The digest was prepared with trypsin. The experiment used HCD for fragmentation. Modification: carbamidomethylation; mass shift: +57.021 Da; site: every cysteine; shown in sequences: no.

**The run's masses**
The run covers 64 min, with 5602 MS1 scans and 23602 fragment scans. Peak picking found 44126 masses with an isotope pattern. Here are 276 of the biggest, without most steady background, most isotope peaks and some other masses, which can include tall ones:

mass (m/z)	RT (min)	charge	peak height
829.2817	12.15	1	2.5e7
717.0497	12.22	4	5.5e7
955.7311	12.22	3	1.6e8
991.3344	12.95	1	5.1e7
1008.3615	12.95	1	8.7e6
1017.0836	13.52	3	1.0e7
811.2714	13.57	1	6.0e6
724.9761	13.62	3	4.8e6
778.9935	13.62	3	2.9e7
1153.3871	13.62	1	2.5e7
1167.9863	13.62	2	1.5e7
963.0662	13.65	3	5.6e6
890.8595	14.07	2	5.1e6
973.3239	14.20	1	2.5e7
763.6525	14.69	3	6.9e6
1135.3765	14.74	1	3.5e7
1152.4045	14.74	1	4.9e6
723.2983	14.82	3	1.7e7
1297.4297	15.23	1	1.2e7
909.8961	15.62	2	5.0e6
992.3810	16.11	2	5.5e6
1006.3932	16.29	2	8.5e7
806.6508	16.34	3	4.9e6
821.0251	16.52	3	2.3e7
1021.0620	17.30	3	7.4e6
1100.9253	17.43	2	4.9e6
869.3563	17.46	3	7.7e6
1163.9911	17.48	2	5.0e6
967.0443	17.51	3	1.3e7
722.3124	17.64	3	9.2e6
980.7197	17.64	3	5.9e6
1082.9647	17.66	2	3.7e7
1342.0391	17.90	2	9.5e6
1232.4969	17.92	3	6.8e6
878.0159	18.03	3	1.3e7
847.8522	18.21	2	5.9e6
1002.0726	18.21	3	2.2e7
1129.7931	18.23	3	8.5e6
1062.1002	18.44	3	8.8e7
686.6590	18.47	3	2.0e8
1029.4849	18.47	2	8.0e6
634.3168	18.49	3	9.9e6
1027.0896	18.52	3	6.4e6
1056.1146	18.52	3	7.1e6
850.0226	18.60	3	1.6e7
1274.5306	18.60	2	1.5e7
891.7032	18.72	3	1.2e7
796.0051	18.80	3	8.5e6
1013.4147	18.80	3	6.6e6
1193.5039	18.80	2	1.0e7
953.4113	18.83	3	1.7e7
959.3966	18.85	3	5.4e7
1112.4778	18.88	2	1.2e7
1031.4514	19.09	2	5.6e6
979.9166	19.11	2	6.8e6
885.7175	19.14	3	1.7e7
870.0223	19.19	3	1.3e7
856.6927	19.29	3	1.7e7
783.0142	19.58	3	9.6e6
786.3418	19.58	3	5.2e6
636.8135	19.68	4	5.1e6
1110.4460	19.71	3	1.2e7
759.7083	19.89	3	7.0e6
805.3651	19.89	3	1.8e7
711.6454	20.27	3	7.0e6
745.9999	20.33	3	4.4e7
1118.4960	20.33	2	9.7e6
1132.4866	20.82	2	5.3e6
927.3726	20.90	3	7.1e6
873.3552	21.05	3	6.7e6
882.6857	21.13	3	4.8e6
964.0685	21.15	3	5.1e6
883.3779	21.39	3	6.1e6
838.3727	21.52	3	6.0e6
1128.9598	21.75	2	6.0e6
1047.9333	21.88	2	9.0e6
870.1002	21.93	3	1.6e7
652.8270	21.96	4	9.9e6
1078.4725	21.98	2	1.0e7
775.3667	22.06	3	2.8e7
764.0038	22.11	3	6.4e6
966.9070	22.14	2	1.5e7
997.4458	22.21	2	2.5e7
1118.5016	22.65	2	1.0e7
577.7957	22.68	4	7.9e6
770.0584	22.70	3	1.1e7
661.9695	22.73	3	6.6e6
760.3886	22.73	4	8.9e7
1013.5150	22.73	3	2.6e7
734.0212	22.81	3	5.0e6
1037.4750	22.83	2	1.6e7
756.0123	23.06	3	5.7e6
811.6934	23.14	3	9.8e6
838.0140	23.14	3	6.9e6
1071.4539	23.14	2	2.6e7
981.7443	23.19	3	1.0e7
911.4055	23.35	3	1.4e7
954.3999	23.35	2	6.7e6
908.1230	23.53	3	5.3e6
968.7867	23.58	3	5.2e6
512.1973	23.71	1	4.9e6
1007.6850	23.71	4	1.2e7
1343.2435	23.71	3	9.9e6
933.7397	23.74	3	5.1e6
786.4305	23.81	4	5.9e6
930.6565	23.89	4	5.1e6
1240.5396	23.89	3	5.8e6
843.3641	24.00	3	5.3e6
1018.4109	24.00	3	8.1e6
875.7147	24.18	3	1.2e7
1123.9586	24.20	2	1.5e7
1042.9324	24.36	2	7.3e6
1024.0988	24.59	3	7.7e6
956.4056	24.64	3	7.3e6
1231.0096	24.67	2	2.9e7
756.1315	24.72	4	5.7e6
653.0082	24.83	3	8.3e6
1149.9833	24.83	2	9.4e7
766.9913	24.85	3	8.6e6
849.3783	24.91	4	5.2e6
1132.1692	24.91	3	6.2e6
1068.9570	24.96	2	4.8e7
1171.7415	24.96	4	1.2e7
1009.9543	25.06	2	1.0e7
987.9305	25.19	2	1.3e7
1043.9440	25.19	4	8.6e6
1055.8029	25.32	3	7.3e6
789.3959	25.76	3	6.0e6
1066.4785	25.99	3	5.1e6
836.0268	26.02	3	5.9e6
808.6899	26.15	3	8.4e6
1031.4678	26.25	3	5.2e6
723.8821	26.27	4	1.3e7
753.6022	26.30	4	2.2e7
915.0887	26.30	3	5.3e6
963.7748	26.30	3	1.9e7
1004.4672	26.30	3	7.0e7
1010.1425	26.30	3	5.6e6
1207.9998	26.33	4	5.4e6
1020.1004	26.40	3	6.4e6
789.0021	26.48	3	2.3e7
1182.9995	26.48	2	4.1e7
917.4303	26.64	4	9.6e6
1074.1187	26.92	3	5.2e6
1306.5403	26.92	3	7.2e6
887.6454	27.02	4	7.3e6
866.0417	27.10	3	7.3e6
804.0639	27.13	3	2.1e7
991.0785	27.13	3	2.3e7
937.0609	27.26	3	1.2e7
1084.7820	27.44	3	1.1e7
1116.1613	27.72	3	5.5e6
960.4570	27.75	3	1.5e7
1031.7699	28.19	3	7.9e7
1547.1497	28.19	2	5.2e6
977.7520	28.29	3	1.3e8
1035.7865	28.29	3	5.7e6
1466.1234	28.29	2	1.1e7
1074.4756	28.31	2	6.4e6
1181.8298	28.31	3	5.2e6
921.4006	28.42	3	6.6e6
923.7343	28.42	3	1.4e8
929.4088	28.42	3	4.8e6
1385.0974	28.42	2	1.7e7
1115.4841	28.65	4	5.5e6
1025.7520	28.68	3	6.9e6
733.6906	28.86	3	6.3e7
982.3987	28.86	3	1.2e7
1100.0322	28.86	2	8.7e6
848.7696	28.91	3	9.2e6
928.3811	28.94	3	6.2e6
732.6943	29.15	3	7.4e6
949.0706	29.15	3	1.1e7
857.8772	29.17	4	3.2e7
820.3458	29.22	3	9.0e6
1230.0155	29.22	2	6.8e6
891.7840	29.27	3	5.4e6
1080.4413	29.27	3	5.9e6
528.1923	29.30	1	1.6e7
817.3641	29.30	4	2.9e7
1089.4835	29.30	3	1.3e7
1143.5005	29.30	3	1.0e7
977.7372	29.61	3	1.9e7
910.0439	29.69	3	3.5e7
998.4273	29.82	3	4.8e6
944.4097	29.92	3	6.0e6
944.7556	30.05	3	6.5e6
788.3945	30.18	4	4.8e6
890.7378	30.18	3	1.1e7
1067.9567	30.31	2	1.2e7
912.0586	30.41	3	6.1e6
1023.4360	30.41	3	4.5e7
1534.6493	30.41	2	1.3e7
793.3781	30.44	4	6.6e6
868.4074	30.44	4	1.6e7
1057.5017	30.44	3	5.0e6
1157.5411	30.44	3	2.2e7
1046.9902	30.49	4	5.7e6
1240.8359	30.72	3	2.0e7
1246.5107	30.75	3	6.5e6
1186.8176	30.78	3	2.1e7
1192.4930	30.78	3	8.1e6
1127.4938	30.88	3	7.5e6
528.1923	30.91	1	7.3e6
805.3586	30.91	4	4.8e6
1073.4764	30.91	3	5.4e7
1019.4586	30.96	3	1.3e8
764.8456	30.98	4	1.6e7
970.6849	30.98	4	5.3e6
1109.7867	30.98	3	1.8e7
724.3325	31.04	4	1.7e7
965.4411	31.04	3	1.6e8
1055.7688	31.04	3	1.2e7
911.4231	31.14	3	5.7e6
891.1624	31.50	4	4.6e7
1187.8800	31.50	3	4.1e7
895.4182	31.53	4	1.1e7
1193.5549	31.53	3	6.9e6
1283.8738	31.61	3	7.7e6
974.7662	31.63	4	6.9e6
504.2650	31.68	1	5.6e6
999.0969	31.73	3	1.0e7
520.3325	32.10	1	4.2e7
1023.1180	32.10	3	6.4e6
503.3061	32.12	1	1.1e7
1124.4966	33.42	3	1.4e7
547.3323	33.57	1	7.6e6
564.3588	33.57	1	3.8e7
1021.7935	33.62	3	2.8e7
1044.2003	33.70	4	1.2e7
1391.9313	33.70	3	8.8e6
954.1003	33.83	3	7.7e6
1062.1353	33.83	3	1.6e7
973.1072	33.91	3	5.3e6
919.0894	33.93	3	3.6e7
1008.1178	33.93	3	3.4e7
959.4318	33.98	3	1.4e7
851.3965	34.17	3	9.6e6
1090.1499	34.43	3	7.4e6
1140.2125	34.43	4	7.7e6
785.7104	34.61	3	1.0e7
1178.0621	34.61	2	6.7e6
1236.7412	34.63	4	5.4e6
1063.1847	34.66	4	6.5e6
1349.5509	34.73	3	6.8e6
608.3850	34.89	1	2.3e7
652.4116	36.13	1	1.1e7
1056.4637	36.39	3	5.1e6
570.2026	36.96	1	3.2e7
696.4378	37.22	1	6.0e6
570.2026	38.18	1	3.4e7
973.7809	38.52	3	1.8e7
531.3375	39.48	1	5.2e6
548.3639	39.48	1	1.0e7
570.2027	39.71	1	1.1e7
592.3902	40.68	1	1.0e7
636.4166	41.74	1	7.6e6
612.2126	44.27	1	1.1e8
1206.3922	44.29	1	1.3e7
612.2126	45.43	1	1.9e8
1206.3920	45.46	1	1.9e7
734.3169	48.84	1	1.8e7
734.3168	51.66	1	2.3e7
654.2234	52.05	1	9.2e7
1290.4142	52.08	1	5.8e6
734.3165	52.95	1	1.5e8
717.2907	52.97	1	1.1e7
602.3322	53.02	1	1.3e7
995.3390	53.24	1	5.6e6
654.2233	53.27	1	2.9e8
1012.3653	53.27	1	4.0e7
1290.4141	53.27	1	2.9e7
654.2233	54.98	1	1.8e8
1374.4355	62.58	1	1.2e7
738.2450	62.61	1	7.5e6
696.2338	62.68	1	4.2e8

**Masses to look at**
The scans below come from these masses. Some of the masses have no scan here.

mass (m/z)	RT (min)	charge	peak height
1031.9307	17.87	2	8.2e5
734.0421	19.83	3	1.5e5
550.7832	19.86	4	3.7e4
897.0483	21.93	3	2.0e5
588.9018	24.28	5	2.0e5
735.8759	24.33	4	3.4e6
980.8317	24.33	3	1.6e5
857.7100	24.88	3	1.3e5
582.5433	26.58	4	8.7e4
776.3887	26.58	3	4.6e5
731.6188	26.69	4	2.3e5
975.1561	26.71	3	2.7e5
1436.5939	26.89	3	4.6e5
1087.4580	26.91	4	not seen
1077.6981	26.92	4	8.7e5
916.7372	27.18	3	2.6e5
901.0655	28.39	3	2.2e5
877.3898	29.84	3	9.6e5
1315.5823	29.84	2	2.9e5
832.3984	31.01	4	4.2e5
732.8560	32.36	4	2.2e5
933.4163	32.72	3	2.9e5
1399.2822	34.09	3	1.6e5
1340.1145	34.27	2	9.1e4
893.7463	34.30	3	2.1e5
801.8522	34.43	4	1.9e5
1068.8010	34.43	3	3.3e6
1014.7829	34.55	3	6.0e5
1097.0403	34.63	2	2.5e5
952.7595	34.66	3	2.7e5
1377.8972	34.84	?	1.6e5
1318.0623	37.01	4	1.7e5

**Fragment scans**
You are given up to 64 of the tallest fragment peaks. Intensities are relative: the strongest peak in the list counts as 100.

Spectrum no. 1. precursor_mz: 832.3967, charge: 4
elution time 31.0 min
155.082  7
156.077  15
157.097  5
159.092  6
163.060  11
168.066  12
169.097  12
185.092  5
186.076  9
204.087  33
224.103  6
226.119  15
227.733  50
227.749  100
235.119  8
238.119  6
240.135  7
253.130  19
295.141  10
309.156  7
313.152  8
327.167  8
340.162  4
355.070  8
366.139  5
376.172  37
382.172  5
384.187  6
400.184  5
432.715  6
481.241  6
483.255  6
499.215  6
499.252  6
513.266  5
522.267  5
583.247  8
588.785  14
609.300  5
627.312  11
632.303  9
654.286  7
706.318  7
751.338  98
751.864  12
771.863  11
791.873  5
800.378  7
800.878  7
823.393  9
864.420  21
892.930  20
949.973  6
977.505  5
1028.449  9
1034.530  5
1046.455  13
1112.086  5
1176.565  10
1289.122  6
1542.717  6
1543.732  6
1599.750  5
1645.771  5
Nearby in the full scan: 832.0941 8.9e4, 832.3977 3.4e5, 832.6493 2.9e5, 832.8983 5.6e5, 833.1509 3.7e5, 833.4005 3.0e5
Best hit: GSPGSIQGTTCPGTQLGPQPAASPSQLPADQSPH (confidence 90%)
Annotated peaks: 155.082: int PG, 156.077: y1, 157.097: int SP-CO, 169.097: int PA, 185.092: int SP, 224.103: b3-H2O, 226.119: int PQ, 235.119: y2-H2O, 240.135: int PAA, 253.130: y2, 295.141: int PSQ-H2O, 313.152: int PSQ, 327.167: int PAAS, 340.162: y3, 376.172: y7(2+), 384.187: int PGTQ, 400.184: int SPSQ, 432.715: y8(2+), 481.241: b6-H2O, 483.255: int PGSIQ, 499.215: int PADQS, 499.252: b6, 583.247: y5, 588.785: y11(2+), 609.300: b7-H2O, 627.312: b7, 632.303: y12(2+), 654.286: y6, 751.338: y7, 751.864: y15(2+), 864.420: y8, 892.930: y18(2+), 1028.449: b11-H2O, 1046.455: b11, 1176.565: y11, 1542.717: b16, 1543.732: b16 13C, 1599.750: b17

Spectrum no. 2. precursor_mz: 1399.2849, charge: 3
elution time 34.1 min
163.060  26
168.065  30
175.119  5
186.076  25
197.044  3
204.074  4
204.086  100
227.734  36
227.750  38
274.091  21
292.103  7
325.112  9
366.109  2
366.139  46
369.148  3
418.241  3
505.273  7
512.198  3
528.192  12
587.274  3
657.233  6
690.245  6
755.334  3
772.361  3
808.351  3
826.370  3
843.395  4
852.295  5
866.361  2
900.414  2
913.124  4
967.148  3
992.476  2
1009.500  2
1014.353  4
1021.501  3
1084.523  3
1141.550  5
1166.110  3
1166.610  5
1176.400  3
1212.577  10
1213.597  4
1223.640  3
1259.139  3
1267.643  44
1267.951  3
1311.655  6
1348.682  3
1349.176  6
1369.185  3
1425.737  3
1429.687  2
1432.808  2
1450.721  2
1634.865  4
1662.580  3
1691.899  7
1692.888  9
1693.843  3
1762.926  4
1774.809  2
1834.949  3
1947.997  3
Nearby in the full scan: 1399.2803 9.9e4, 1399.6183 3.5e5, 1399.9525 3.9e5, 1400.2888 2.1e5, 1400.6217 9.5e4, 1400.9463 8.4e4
Best hit: VTNSNANAAGPLIVAGYNVSGSVR with an N-glycan of about 1865 Da, composition not settled (confidence 90%)
Annotated peaks: 168.065: oxonium HexNAc-2H2O, 175.119: y1, 186.076: oxonium HexNAc-H2O, 204.086: oxonium HexNAc, 366.139: oxonium HexHexNAc, 418.241: y4, 505.273: y5, 528.192: oxonium Hex2HexNAc, 587.274: b6, 755.334: b8-NH3, 772.361: b8, 826.370: b9-NH3, 843.395: b9, 900.414: b10, 913.124: Y2(3+), 967.148: Y3(3+), 992.476: y10-NH3, 1009.500: y10, 1166.110: Y0(2+), 1166.610: Y0(2+) 13C, 1223.640: b13, 1267.643: Y1(2+), 1369.185: Y2(2+)

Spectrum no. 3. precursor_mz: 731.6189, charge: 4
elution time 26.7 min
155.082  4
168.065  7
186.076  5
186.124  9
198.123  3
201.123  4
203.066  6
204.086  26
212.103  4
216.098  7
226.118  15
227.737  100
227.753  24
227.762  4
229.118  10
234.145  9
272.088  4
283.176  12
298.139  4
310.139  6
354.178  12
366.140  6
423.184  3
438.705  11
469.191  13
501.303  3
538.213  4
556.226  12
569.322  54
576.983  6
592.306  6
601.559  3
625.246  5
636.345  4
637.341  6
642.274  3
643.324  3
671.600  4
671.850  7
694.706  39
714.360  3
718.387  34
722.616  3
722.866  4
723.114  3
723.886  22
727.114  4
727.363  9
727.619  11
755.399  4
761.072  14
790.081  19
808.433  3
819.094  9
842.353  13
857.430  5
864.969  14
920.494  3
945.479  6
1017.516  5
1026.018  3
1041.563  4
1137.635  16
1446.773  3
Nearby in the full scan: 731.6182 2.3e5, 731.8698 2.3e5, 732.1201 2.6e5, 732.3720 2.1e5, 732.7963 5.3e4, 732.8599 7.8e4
Best hit: (-17.03)-QELDSSQAPQQPGKPPDPGRPTQPGLSK (confidence 90%)
Annotated peaks: 155.082: int PG, 186.124: int GK, 198.123: int PQ-CO, 201.123: int LS, 203.066: int DS, 216.098: int SQ, 226.118: int PQ, 229.118: int LD, 234.145: y2, 283.176: int PGK, 310.139: int PPD, 354.178: int PQQ, 469.191: b4, 501.303: y5, 538.213: b5-H2O, 556.226: b5, 569.322: y11(2+), 576.983: y17(3+), 592.306: int PGKPPD, 625.246: b6-H2O, 636.345: int PQQPGK, 637.341: int PGRPTQ, 643.324: y25(4+), 671.600: y26(4+), 671.850: y26(4+) 13C, 694.706: y20(3+), 718.387: y21(3+), 723.886: y14(2+), 727.114: precursor-H2O(4+), 727.363: precursor-NH3(4+), 727.619: precursor-NH3(4+) 13C, 761.072: y22(3+), 790.081: y23(3+), 819.094: y24(3+), 842.353: b8, 857.430: y25(3+), 864.969: y17(2+), 920.494: y18-NH3(2+), 1041.563: y20(2+), 1137.635: y11, 1446.773: y14

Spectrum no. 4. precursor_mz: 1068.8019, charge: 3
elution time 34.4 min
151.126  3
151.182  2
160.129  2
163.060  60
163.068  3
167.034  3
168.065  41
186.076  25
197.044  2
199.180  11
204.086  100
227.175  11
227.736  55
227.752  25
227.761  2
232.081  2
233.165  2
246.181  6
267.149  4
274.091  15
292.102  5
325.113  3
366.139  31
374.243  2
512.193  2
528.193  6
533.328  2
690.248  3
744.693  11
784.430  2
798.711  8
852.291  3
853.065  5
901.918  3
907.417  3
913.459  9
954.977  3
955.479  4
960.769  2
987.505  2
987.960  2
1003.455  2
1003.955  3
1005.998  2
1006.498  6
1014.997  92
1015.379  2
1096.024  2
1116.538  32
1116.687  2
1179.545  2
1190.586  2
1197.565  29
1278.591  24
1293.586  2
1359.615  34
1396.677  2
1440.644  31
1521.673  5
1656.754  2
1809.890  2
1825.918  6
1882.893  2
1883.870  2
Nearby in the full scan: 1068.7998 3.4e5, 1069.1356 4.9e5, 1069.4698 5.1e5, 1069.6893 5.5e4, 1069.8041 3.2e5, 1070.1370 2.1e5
Best hit: LLFFDNYEHNTSVVK carrying about 1378 Da of N-glycan of unsettled composition (confidence 90%)
Annotated peaks: 168.065: oxonium HexNAc-2H2O, 186.076: oxonium HexNAc-H2O, 199.180: a2, 204.086: oxonium HexNAc, 227.175: b2, 246.181: y2, 366.139: oxonium HexHexNAc, 374.243: b3, 528.193: oxonium Hex2HexNAc, 533.328: y5, 744.693: Y2(3+), 784.430: y7, 798.711: Y3(3+), 1014.997: Y1(2+), 1116.538: Y2(2+), 1179.545: b9, 1190.586: y10, 1197.565: Y3(2+), 1278.591: Y4(2+), 1293.586: b10, 1359.615: Y5(2+), 1825.918: Y0

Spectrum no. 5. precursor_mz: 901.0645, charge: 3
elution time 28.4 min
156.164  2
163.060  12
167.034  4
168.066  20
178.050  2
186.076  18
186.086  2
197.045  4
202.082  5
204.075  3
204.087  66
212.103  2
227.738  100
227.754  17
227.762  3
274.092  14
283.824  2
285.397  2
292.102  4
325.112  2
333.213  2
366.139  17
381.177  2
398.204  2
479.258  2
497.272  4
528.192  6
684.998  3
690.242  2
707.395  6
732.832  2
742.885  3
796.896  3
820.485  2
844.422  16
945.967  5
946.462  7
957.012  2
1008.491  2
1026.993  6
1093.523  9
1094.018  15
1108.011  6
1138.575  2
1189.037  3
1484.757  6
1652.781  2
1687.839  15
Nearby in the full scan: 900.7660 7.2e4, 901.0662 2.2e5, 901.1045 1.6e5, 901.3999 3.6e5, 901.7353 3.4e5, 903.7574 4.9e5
Best hit: SNVSYNISSTVSVK with an N-glycan of about 1216 Da, composition not settled (confidence 90%)
Annotated peaks: 168.066: oxonium HexNAc-2H2O, 186.076: oxonium HexNAc-H2O, 202.082: b2, 204.087: oxonium HexNAc, 333.213: y3, 366.139: oxonium HexHexNAc, 528.192: oxonium Hex2HexNAc, 684.998: Y3(3+), 707.395: y7, 742.885: Y0(2+), 820.485: y8, 844.422: Y1(2+), 945.967: Y2(2+), 946.462: Y2(2+) 13C, 1026.993: Y3(2+), 1108.011: Y4(2+), 1189.037: Y5(2+), 1484.757: Y0, 1687.839: Y1

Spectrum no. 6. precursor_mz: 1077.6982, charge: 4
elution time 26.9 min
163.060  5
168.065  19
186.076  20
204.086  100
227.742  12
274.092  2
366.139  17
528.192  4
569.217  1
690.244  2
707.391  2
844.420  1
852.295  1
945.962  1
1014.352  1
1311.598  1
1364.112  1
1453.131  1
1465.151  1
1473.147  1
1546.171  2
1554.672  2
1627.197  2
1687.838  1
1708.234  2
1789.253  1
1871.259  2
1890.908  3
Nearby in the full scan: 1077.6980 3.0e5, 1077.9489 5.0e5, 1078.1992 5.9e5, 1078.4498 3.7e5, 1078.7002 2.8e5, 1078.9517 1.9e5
Best hit: unassigned

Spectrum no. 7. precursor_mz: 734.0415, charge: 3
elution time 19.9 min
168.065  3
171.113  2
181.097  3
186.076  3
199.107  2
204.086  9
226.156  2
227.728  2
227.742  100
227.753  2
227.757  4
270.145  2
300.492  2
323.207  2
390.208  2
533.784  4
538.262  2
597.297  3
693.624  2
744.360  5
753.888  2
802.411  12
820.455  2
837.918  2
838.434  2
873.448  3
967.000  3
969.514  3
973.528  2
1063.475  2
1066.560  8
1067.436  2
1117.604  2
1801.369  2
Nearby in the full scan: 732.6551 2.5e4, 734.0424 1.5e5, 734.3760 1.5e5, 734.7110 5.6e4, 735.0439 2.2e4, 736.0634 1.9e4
Best hit: PTAGQAAPPSQQPPKPQEQSR (confidence 99%)
Annotated peaks: 171.113: a2, 181.097: b2-H2O, 199.107: b2, 270.145: b3, 323.207: int PPK, 390.208: y3, 533.784: y9(2+), 538.262: int PPSQQ, 597.297: b7, 744.360: y6, 753.888: y13(2+), 802.411: y14(2+), 873.448: y16(2+), 969.514: y8, 1066.560: y9

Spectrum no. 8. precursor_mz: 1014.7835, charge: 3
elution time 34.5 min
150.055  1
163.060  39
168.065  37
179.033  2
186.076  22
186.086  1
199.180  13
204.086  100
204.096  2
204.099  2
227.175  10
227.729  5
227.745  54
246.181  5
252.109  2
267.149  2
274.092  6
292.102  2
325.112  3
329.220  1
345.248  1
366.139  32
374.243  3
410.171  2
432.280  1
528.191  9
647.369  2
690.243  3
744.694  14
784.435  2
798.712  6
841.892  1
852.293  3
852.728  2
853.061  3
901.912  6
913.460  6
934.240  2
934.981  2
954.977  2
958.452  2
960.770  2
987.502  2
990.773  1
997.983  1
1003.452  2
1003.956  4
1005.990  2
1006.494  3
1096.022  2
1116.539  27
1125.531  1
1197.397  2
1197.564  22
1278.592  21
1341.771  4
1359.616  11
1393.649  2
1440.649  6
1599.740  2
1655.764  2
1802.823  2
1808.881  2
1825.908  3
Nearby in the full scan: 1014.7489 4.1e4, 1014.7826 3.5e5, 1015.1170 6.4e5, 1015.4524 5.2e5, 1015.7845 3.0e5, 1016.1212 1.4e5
Best hit: LLFFDNYEHNTSVVK with an N-glycan of about 1216 Da, composition not settled (confidence 90%)
Annotated peaks: 168.065: oxonium HexNAc-2H2O, 186.076: oxonium HexNAc-H2O, 199.180: a2, 204.086: oxonium HexNAc, 227.175: b2, 246.181: y2, 252.109: int HN, 345.248: y3, 366.139: oxonium HexHexNAc, 374.243: b3, 410.171: int FFD, 432.280: y4, 528.191: oxonium Hex2HexNAc, 647.369: y6, 744.694: Y2(3+), 784.435: y7, 798.712: Y3(3+), 852.728: Y4(3+), 853.061: Y4(3+) 13C, 1116.539: Y2(2+), 1197.564: Y3(2+), 1278.592: Y4(2+), 1359.616: Y5(2+), 1599.740: y13, 1825.908: Y0

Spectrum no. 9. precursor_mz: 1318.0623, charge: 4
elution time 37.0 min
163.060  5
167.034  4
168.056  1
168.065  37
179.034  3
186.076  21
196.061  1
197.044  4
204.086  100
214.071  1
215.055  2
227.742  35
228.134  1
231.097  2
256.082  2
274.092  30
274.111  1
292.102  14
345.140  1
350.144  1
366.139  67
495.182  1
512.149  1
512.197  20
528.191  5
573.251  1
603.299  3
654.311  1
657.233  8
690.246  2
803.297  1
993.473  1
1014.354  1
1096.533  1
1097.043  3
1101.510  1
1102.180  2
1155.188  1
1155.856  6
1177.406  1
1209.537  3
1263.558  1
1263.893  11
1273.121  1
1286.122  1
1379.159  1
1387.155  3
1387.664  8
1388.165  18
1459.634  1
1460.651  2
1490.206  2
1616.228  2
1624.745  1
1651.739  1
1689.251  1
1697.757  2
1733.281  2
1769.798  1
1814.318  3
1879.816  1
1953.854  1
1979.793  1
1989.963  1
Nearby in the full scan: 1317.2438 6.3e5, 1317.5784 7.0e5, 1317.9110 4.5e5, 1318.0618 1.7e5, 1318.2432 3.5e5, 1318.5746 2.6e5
Best hit: no reliable match

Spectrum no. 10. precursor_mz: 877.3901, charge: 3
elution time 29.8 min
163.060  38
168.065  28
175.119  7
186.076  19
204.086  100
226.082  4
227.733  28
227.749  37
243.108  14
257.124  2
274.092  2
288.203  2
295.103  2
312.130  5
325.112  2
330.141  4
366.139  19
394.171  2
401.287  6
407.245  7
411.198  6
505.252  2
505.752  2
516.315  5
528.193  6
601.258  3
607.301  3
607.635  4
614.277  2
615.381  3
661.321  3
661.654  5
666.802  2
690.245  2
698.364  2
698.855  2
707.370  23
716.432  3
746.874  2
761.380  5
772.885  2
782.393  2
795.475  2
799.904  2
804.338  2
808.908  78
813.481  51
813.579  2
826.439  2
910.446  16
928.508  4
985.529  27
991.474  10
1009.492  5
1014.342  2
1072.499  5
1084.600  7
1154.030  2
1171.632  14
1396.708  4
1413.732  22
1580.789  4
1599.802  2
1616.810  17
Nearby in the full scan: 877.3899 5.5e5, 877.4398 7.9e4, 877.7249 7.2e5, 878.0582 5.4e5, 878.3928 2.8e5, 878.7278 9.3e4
Best hit: N(+1216.42)QSVGDPTVDLIR (confidence 90%)
Annotated peaks: 168.065: oxonium HexNAc-2H2O, 175.119: y1, 186.076: oxonium HexNAc-H2O, 204.086: oxonium HexNAc, 226.082: b2-NH3, 243.108: b2, 288.203: y2, 312.130: b3-H2O, 330.141: b3, 366.139: oxonium HexHexNAc, 401.287: y3, 407.245: y7(2+), 411.198: b4-H2O, 516.315: y4, 528.193: oxonium Hex2HexNAc, 601.258: b6, 607.301: Y2(3+), 607.635: Y2(3+) 13C, 615.381: y5, 661.321: Y3(3+), 661.654: Y3(3+) 13C, 707.370: Y0(2+), 716.432: y6, 795.475: y7-H2O, 808.908: Y1(2+), 813.481: y7, 910.446: Y2(2+), 928.508: y8, 985.529: y9, 991.474: Y3(2+), 1072.499: Y4(2+), 1084.600: y10, 1171.632: y11, 1413.732: Y0, 1616.810: Y1

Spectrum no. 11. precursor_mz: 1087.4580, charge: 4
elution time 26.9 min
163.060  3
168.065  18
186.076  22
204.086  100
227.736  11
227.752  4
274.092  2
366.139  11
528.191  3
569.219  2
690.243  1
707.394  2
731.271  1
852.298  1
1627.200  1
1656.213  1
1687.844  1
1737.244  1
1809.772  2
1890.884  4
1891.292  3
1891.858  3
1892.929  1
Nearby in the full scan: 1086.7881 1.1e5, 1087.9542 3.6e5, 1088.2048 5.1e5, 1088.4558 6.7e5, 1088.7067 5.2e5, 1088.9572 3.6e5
Best hit: no confident match

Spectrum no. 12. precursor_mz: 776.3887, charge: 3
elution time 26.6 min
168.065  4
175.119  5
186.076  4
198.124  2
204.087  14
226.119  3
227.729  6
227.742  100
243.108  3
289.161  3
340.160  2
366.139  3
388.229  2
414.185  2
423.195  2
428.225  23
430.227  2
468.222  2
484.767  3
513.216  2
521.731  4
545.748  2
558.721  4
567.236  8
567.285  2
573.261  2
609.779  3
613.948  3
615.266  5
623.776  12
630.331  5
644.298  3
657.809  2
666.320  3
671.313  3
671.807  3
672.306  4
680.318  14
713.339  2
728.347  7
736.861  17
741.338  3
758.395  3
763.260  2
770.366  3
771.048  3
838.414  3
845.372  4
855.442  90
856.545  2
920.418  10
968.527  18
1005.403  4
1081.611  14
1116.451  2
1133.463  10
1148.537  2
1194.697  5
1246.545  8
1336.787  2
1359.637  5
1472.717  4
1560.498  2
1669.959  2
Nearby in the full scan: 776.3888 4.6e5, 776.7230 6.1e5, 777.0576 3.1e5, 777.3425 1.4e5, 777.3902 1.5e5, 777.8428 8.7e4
Best hit: KNTNDANSCQIIIPQNQVNR (confidence 99%)
Annotated peaks: 175.119: y1, 226.119: b2-NH3, 243.108: int QN, 289.161: y2, 340.160: int PQN, 388.229: y3, 414.185: b8-H2O(2+), 423.195: b8(2+), 428.225: y7(2+), 468.222: int PQNQ, 484.767: y8(2+), 558.721: b10-NH3(2+), 567.236: b10(2+), 567.285: int PQNQV, 573.261: b5, 615.266: b11-NH3(2+), 623.776: b11(2+), 630.331: y5, 644.298: b6, 671.313: b12-H2O(2+), 671.807: b12-NH3(2+), 672.306: b12-NH3(2+) 13C, 680.318: b12(2+), 728.347: b13-NH3(2+), 736.861: b13(2+), 758.395: y6, 838.414: y7-NH3, 845.372: b8, 855.442: y7, 968.527: y8, 1005.403: b9, 1081.611: y9, 1133.463: b10, 1194.697: y10, 1246.545: b11, 1359.637: b12, 1472.717: b13

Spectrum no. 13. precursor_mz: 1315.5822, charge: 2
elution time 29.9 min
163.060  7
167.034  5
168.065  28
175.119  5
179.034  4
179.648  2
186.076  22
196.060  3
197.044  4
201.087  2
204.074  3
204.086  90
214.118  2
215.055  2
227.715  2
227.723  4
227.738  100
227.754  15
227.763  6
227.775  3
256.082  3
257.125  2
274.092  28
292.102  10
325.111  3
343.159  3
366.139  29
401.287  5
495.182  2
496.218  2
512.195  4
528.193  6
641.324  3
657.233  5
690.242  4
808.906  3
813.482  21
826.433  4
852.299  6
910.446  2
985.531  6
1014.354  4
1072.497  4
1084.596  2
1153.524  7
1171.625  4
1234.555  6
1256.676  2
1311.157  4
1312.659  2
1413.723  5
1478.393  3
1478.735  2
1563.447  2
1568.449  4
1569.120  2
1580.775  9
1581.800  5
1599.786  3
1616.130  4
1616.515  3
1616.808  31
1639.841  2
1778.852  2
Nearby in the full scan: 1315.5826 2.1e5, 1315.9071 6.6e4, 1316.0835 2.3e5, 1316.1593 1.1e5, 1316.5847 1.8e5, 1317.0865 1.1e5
Best hit: NQSVGDPTVDLIR carrying about 1216 Da of N-glycan of unsettled composition (confidence 90%)
Annotated peaks: 168.065: oxonium HexNAc-2H2O, 175.119: y1, 186.076: oxonium HexNAc-H2O, 204.086: oxonium HexNAc, 366.139: oxonium HexHexNAc, 401.287: y3, 528.193: oxonium Hex2HexNAc, 808.906: Y1(2+), 813.482: y7, 910.446: Y2(2+), 985.531: y9, 1072.497: Y4(2+), 1084.596: y10, 1153.524: Y5(2+), 1171.625: y11, 1413.723: Y0, 1616.808: Y1

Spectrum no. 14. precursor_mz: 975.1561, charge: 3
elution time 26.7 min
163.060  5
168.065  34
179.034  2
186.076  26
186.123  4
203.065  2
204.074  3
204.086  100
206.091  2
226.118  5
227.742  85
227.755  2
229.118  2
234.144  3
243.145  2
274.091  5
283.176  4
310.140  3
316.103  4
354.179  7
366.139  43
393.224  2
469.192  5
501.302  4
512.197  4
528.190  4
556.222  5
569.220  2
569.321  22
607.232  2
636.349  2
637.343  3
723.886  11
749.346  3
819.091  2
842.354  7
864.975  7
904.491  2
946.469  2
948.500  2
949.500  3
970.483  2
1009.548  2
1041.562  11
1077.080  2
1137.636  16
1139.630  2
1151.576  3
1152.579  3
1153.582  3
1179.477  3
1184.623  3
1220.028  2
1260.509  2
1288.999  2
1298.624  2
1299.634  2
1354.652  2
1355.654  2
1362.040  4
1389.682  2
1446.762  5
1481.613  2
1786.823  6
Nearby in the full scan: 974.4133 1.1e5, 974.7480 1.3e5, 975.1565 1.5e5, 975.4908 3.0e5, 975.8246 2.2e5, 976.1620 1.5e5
The same neutral mass as scan 3, at another charge and at about the same time. The peaks in common include scan 3's y2, y5, y11, y11(2+), y14, y14(2+), y17(2+) and y20(2+).
Best hit: (-17.03)-QELDSSQAPQQPGKPPDPGRPTQPGLSK (confidence 90%)
Annotated peaks: 234.144: y2, 283.176: int PGK, 310.140: int PPD, 354.179: int PQQ, 469.192: b4, 501.302: y5, 556.222: b5, 569.321: y11(2+), 636.349: int PQQPGK, 637.343: int PGRPTQ, 723.886: y14(2+), 842.354: b8, 864.975: y17(2+), 1041.562: y20(2+), 1077.080: y21(2+), 1137.636: y11, 1184.623: y23(2+), 1446.762: y14, 1786.823: b17

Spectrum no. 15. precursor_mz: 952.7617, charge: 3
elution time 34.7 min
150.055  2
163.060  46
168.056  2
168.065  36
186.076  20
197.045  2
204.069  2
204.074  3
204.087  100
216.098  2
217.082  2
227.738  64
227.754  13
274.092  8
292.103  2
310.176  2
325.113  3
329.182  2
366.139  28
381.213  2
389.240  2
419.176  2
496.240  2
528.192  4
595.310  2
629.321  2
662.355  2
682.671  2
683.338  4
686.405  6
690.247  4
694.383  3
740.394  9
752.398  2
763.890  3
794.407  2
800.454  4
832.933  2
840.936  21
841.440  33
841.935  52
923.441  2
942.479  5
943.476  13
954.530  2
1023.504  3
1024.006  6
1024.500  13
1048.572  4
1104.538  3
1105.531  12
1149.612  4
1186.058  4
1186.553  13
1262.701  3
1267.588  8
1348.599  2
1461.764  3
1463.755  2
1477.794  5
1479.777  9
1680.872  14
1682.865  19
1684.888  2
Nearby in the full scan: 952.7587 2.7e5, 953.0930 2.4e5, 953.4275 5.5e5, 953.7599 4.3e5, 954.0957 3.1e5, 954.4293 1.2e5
Best hit: TNLTTFNPSILEK, glycosylated (about 1378 Da of glycan, composition uncertain) (confidence 90%)
Annotated peaks: 168.065: oxonium HexNAc-2H2O, 186.076: oxonium HexNAc-H2O, 204.087: oxonium HexNAc, 216.098: b2, 329.182: b3, 366.139: oxonium HexHexNAc, 389.240: y3, 528.192: oxonium Hex2HexNAc, 682.671: Y3(3+), 686.405: y6, 800.454: y7, 840.936: Y1(2+), 841.440: Y1(2+) 13C, 841.935: Y1(2+) 13C2, 942.479: Y2(2+), 1023.504: Y3(2+), 1024.006: Y3(2+) 13C, 1024.500: Y3(2+) 13C2, 1048.572: y9, 1104.538: Y4(2+), 1149.612: y10, 1262.701: y11, 1477.794: Y0, 1680.872: Y1

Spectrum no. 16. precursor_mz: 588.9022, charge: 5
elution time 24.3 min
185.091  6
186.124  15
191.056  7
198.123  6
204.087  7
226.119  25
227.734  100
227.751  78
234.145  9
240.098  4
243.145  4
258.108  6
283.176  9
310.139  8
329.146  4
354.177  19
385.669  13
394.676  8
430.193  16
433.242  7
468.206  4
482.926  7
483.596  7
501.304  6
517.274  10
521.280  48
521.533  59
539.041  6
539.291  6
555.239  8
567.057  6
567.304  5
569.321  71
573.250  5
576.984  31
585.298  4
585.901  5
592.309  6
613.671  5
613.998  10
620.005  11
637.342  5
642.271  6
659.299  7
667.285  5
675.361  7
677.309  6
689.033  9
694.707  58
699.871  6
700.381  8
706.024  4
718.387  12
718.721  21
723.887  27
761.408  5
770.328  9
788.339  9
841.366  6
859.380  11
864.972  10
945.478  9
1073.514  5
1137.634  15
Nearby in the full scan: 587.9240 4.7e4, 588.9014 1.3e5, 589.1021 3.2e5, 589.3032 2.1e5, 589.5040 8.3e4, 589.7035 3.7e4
Against scan 3, this peptide measures about 17.03 Da heavier. The peaks in common include that scan's y5, y11, y11(2+), y14(2+), y17(2+), y17(3+), y20(3+) and y21(3+). Moved by the same mass: that scan's b5 to 573.250, b8 to 859.380.
Best hit: QELDSSQAPQQPGKPPDPGRPTQPGLSK (confidence 90%)
Annotated peaks: 234.145: y2, 240.098: b2-H2O, 258.108: b2, 283.176: int PGK, 310.139: int PPD, 354.177: int PQQ, 468.206: b4-H2O, 482.926: y14(3+), 501.304: y5, 555.239: b5-H2O, 569.321: y11(2+), 573.250: b5, 576.984: y17(3+), 585.298: precursor-H2O(5+), 592.309: int PGKPPD, 637.342: int PGRPTQ, 642.271: b6-H2O, 675.361: y13(2+), 694.707: y20(3+), 718.387: y21(3+), 718.721: y21(3+) 13C, 723.887: y14(2+), 770.328: b7-H2O, 788.339: b7, 841.366: b8-H2O, 859.380: b8, 864.972: y17(2+), 1137.634: y11

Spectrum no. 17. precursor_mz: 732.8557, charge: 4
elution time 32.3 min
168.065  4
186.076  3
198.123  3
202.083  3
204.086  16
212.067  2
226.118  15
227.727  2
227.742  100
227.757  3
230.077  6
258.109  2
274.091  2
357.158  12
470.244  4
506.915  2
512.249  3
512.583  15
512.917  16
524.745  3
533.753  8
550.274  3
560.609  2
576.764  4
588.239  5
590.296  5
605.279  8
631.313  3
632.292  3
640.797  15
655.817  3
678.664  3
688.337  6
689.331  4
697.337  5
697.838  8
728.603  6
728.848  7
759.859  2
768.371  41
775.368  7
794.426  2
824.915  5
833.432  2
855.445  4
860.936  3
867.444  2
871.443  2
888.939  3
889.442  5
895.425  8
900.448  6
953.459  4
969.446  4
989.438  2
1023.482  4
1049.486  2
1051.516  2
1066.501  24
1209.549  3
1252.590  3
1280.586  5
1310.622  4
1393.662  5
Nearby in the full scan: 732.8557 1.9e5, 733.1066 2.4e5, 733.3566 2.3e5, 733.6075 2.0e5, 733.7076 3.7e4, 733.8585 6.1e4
Best hit: DNSDRPPLQEGALPQMLPGHSGPSGTNR (confidence 99%)
Annotated peaks: 198.123: int PQ-CO, 202.083: a2, 212.067: b2-H2O, 226.118: int PQ, 230.077: b2, 258.109: int QE, 357.158: int PQM, 470.244: int LPQM, 512.249: b9(2+), 512.583: y15(3+), 512.917: y15(3+) 13C, 524.745: y11-H2O(2+), 533.753: y11(2+), 550.274: y16(3+), 576.764: b10(2+), 588.239: b5, 590.296: y12(2+), 605.279: b11(2+), 631.313: y6, 640.797: b12(2+), 655.817: y13(2+), 678.664: y20(3+), 688.337: y7, 697.337: b13(2+), 697.838: b13(2+) 13C, 728.603: precursor-NH3(4+), 728.848: precursor-NH3(4+) 13C, 759.859: y15-NH3(2+), 768.371: y15(2+), 775.368: y8, 824.915: y16(2+), 871.443: y25(3+), 888.939: y18(2+), 889.442: y18(2+) 13C, 895.425: b8, 900.448: y26(3+), 953.459: y19(2+), 969.446: y10, 1023.482: b9, 1049.486: y11-NH3, 1066.501: y11, 1209.549: b11, 1252.590: a12, 1280.586: b12, 1310.622: y13, 1393.662: b13

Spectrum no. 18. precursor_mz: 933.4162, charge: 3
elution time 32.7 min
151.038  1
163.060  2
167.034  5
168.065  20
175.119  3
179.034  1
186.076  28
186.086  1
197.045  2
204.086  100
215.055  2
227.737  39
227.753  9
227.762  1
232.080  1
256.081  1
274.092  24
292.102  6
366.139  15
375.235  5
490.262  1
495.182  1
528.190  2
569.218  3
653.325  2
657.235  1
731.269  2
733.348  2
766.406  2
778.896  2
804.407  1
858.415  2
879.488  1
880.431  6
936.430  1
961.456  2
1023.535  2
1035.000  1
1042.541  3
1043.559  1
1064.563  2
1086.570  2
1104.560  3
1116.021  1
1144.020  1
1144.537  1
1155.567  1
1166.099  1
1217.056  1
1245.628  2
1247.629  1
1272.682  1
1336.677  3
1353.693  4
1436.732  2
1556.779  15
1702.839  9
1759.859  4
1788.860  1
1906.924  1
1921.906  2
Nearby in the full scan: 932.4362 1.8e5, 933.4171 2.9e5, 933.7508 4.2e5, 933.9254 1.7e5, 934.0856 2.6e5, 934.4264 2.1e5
Best hit: TNTSALLYDSLR carrying about 1445 Da of N-glycan of unsettled composition (confidence 90%)
Annotated peaks: 168.065: oxonium HexNAc-2H2O, 175.119: y1, 186.076: oxonium HexNAc-H2O, 204.086: oxonium HexNAc, 366.139: oxonium HexHexNAc, 375.235: y3, 490.262: y4, 528.190: oxonium Hex2HexNAc, 653.325: y5, 766.406: y6, 778.896: Y1(2+), 879.488: y7, 880.431: Y2(2+), 961.456: b9-H2O, 1353.693: Y0, 1556.779: Y1, 1702.839: Y1+Fuc, 1759.859: Y2, 1921.906: Y3

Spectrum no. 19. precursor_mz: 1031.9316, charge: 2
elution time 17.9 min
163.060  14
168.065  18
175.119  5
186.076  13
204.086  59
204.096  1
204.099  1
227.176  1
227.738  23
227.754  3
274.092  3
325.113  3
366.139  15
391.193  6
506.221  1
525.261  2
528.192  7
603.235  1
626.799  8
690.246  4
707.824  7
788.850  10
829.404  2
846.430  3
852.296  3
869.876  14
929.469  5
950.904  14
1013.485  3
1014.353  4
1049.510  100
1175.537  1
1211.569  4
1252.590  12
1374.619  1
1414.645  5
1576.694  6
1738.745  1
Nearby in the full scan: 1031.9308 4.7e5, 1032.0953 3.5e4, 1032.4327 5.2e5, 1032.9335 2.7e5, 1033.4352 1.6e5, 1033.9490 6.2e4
Best hit: LLN(+1216.42)DSER (confidence 90%)
Annotated peaks: 168.065: oxonium HexNAc-2H2O, 175.119: y1, 186.076: oxonium HexNAc-H2O, 204.086: oxonium HexNAc, 227.176: b2, 366.139: oxonium HexHexNAc, 391.193: y3, 506.221: y4, 525.261: b5-H2O, 528.192: oxonium Hex2HexNAc, 603.235: y5-NH3, 626.799: Y2(2+), 707.824: Y3(2+), 788.850: Y4(2+), 846.430: Y0, 869.876: Y5(2+), 1049.510: Y1, 1252.590: Y2, 1414.645: Y3, 1576.694: Y4, 1738.745: Y5

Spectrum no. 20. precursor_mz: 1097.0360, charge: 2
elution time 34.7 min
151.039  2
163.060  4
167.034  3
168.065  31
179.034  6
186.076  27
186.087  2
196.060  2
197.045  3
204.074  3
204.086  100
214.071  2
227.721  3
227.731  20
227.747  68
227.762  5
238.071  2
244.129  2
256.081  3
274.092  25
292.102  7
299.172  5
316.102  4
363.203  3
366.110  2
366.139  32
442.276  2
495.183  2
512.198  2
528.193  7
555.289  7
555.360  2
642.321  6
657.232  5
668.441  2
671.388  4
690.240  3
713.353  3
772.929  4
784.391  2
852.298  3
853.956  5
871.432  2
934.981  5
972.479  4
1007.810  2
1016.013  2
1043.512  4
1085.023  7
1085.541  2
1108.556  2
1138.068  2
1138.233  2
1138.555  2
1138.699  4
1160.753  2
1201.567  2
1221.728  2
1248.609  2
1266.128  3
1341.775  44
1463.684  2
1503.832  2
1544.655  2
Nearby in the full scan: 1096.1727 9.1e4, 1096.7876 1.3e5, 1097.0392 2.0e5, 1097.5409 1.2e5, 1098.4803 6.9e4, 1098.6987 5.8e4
Best hit: ANATLLLGPLR, glycosylated (about 1054 Da of glycan, composition uncertain) (confidence 90%)
Annotated peaks: 168.065: oxonium HexNAc-2H2O, 186.076: oxonium HexNAc-H2O, 186.087: b2, 204.086: oxonium HexNAc, 366.139: oxonium HexHexNAc, 442.276: y4, 528.193: oxonium Hex2HexNAc, 555.360: y5, 668.441: y6, 671.388: Y1(2+), 772.929: Y2(2+), 853.956: Y3(2+), 934.981: Y4(2+), 1016.013: Y5(2+), 1138.699: Y0, 1341.775: Y1

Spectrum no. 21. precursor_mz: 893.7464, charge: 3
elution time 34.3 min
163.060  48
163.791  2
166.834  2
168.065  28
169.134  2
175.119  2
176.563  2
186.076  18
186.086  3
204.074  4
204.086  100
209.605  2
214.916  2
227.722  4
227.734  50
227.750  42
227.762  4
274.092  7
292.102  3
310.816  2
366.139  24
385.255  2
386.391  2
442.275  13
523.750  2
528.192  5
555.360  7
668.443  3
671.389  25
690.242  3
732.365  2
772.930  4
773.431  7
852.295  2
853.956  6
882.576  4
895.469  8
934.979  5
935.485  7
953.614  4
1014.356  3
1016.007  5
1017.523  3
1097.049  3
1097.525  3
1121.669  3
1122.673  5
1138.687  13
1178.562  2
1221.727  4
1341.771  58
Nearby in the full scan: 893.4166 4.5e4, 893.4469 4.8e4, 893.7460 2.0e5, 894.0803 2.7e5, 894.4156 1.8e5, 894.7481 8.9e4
Best hit: ANATLLLGPLR, glycosylated (about 1541 Da of glycan, composition uncertain) (confidence 90%)
Annotated peaks: 168.065: oxonium HexNAc-2H2O, 175.119: y1, 186.076: oxonium HexNAc-H2O, 186.086: b2, 204.086: oxonium HexNAc, 366.139: oxonium HexHexNAc, 385.255: y3, 442.275: y4, 528.192: oxonium Hex2HexNAc, 555.360: y5, 668.443: y6, 671.389: Y1(2+), 772.930: Y2(2+), 773.431: Y2(2+) 13C, 853.956: Y3(2+), 882.576: y8, 934.979: Y4(2+), 935.485: Y4(2+) 13C, 953.614: y9, 1016.007: Y5(2+), 1138.687: Y0, 1341.771: Y1

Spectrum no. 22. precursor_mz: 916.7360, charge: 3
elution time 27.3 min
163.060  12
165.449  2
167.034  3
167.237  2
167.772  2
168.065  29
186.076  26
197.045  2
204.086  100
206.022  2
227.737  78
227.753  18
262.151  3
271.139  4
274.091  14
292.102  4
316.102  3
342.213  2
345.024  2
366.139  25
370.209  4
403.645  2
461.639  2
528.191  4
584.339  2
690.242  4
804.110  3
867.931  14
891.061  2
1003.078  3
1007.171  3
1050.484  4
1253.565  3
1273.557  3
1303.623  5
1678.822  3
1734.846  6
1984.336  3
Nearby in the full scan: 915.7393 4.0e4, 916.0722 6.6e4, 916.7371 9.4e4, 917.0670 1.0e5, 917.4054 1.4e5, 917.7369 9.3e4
Best hit: GVNVITVNATDADSR with an N-glycan of about 1216 Da, composition not settled (confidence 90%)
Annotated peaks: 168.065: oxonium HexNAc-2H2O, 186.076: oxonium HexNAc-H2O, 204.086: oxonium HexNAc, 262.151: y2, 271.139: b3, 342.213: a4, 366.139: oxonium HexHexNAc, 370.209: b4, 528.191: oxonium Hex2HexNAc, 584.339: b6, 867.931: Y1(2+), 1050.484: Y3(2+), 1734.846: Y1

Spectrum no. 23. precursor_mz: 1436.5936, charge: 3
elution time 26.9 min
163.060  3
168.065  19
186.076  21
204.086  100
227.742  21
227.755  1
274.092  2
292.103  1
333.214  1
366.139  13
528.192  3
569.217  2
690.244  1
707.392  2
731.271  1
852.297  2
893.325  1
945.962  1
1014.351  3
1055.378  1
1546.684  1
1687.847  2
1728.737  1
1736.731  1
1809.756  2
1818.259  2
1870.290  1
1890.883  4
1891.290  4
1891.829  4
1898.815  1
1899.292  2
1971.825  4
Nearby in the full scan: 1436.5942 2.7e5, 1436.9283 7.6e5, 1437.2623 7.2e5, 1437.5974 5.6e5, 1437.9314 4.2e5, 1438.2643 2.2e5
Best hit: no reliable match

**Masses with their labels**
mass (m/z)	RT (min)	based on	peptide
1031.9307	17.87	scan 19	LLN(+1216.42)DSER
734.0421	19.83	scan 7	PTAGQAAPPSQQPPKPQEQSR
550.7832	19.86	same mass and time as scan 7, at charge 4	PTAGQAAPPSQQPPKPQEQSR
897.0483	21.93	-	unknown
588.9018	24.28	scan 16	QELDSSQAPQQPGKPPDPGRPTQPGLSK
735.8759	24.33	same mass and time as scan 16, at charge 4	QELDSSQAPQQPGKPPDPGRPTQPGLSK
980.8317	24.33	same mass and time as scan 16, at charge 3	QELDSSQAPQQPGKPPDPGRPTQPGLSK
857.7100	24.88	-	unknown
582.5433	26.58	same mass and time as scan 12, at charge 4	KNTNDANSCQIIIPQNQVNR
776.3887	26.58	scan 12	KNTNDANSCQIIIPQNQVNR
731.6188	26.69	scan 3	(-17.03)-QELDSSQAPQQPGKPPDPGRPTQPGLSK
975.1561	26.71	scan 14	(-17.03)-QELDSSQAPQQPGKPPDPGRPTQPGLSK
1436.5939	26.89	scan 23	unknown
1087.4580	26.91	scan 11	unknown
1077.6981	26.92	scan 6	unknown
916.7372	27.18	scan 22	GVNVITVNATDADSR plus an N-glycan near 1216 Da; its composition is open
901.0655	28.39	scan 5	SNVSYNISSTVSVK with an N-glycan of about 1216 Da, composition not settled
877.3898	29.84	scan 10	N(+1216.42)QSVGDPTVDLIR
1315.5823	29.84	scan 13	NQSVGDPTVDLIR, glycosylated (about 1216 Da of glycan, composition uncertain)
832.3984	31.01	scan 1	GSPGSIQGTTCPGTQLGPQPAASPSQLPADQSPH
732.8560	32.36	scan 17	DNSDRPPLQEGALPQMLPGHSGPSGTNR
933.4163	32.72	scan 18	TNTSALLYDSLR, glycosylated (about 1445 Da of glycan, composition uncertain)
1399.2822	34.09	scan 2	VTNSNANAAGPLIVAGYNVSGSVR carrying about 1865 Da of N-glycan of unsettled composition
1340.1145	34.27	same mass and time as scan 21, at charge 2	ANATLLLGPLR plus an N-glycan near 1541 Da; its composition is open
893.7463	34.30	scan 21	ANATLLLGPLR plus an N-glycan near 1541 Da; its composition is open
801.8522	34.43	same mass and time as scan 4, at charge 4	LLFFDNYEHNTSVVK, glycosylated (about 1378 Da of glycan, composition uncertain)
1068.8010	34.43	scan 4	LLFFDNYEHNTSVVK plus an N-glycan near 1378 Da; its composition is open
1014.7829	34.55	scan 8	LLFFDNYEHNTSVVK plus an N-glycan near 1216 Da; its composition is open
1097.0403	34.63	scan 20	ANATLLLGPLR with an N-glycan of about 1054 Da, composition not settled
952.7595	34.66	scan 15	TNLTTFNPSILEK plus an N-glycan near 1378 Da; its composition is open
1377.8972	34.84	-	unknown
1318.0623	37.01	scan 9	unknown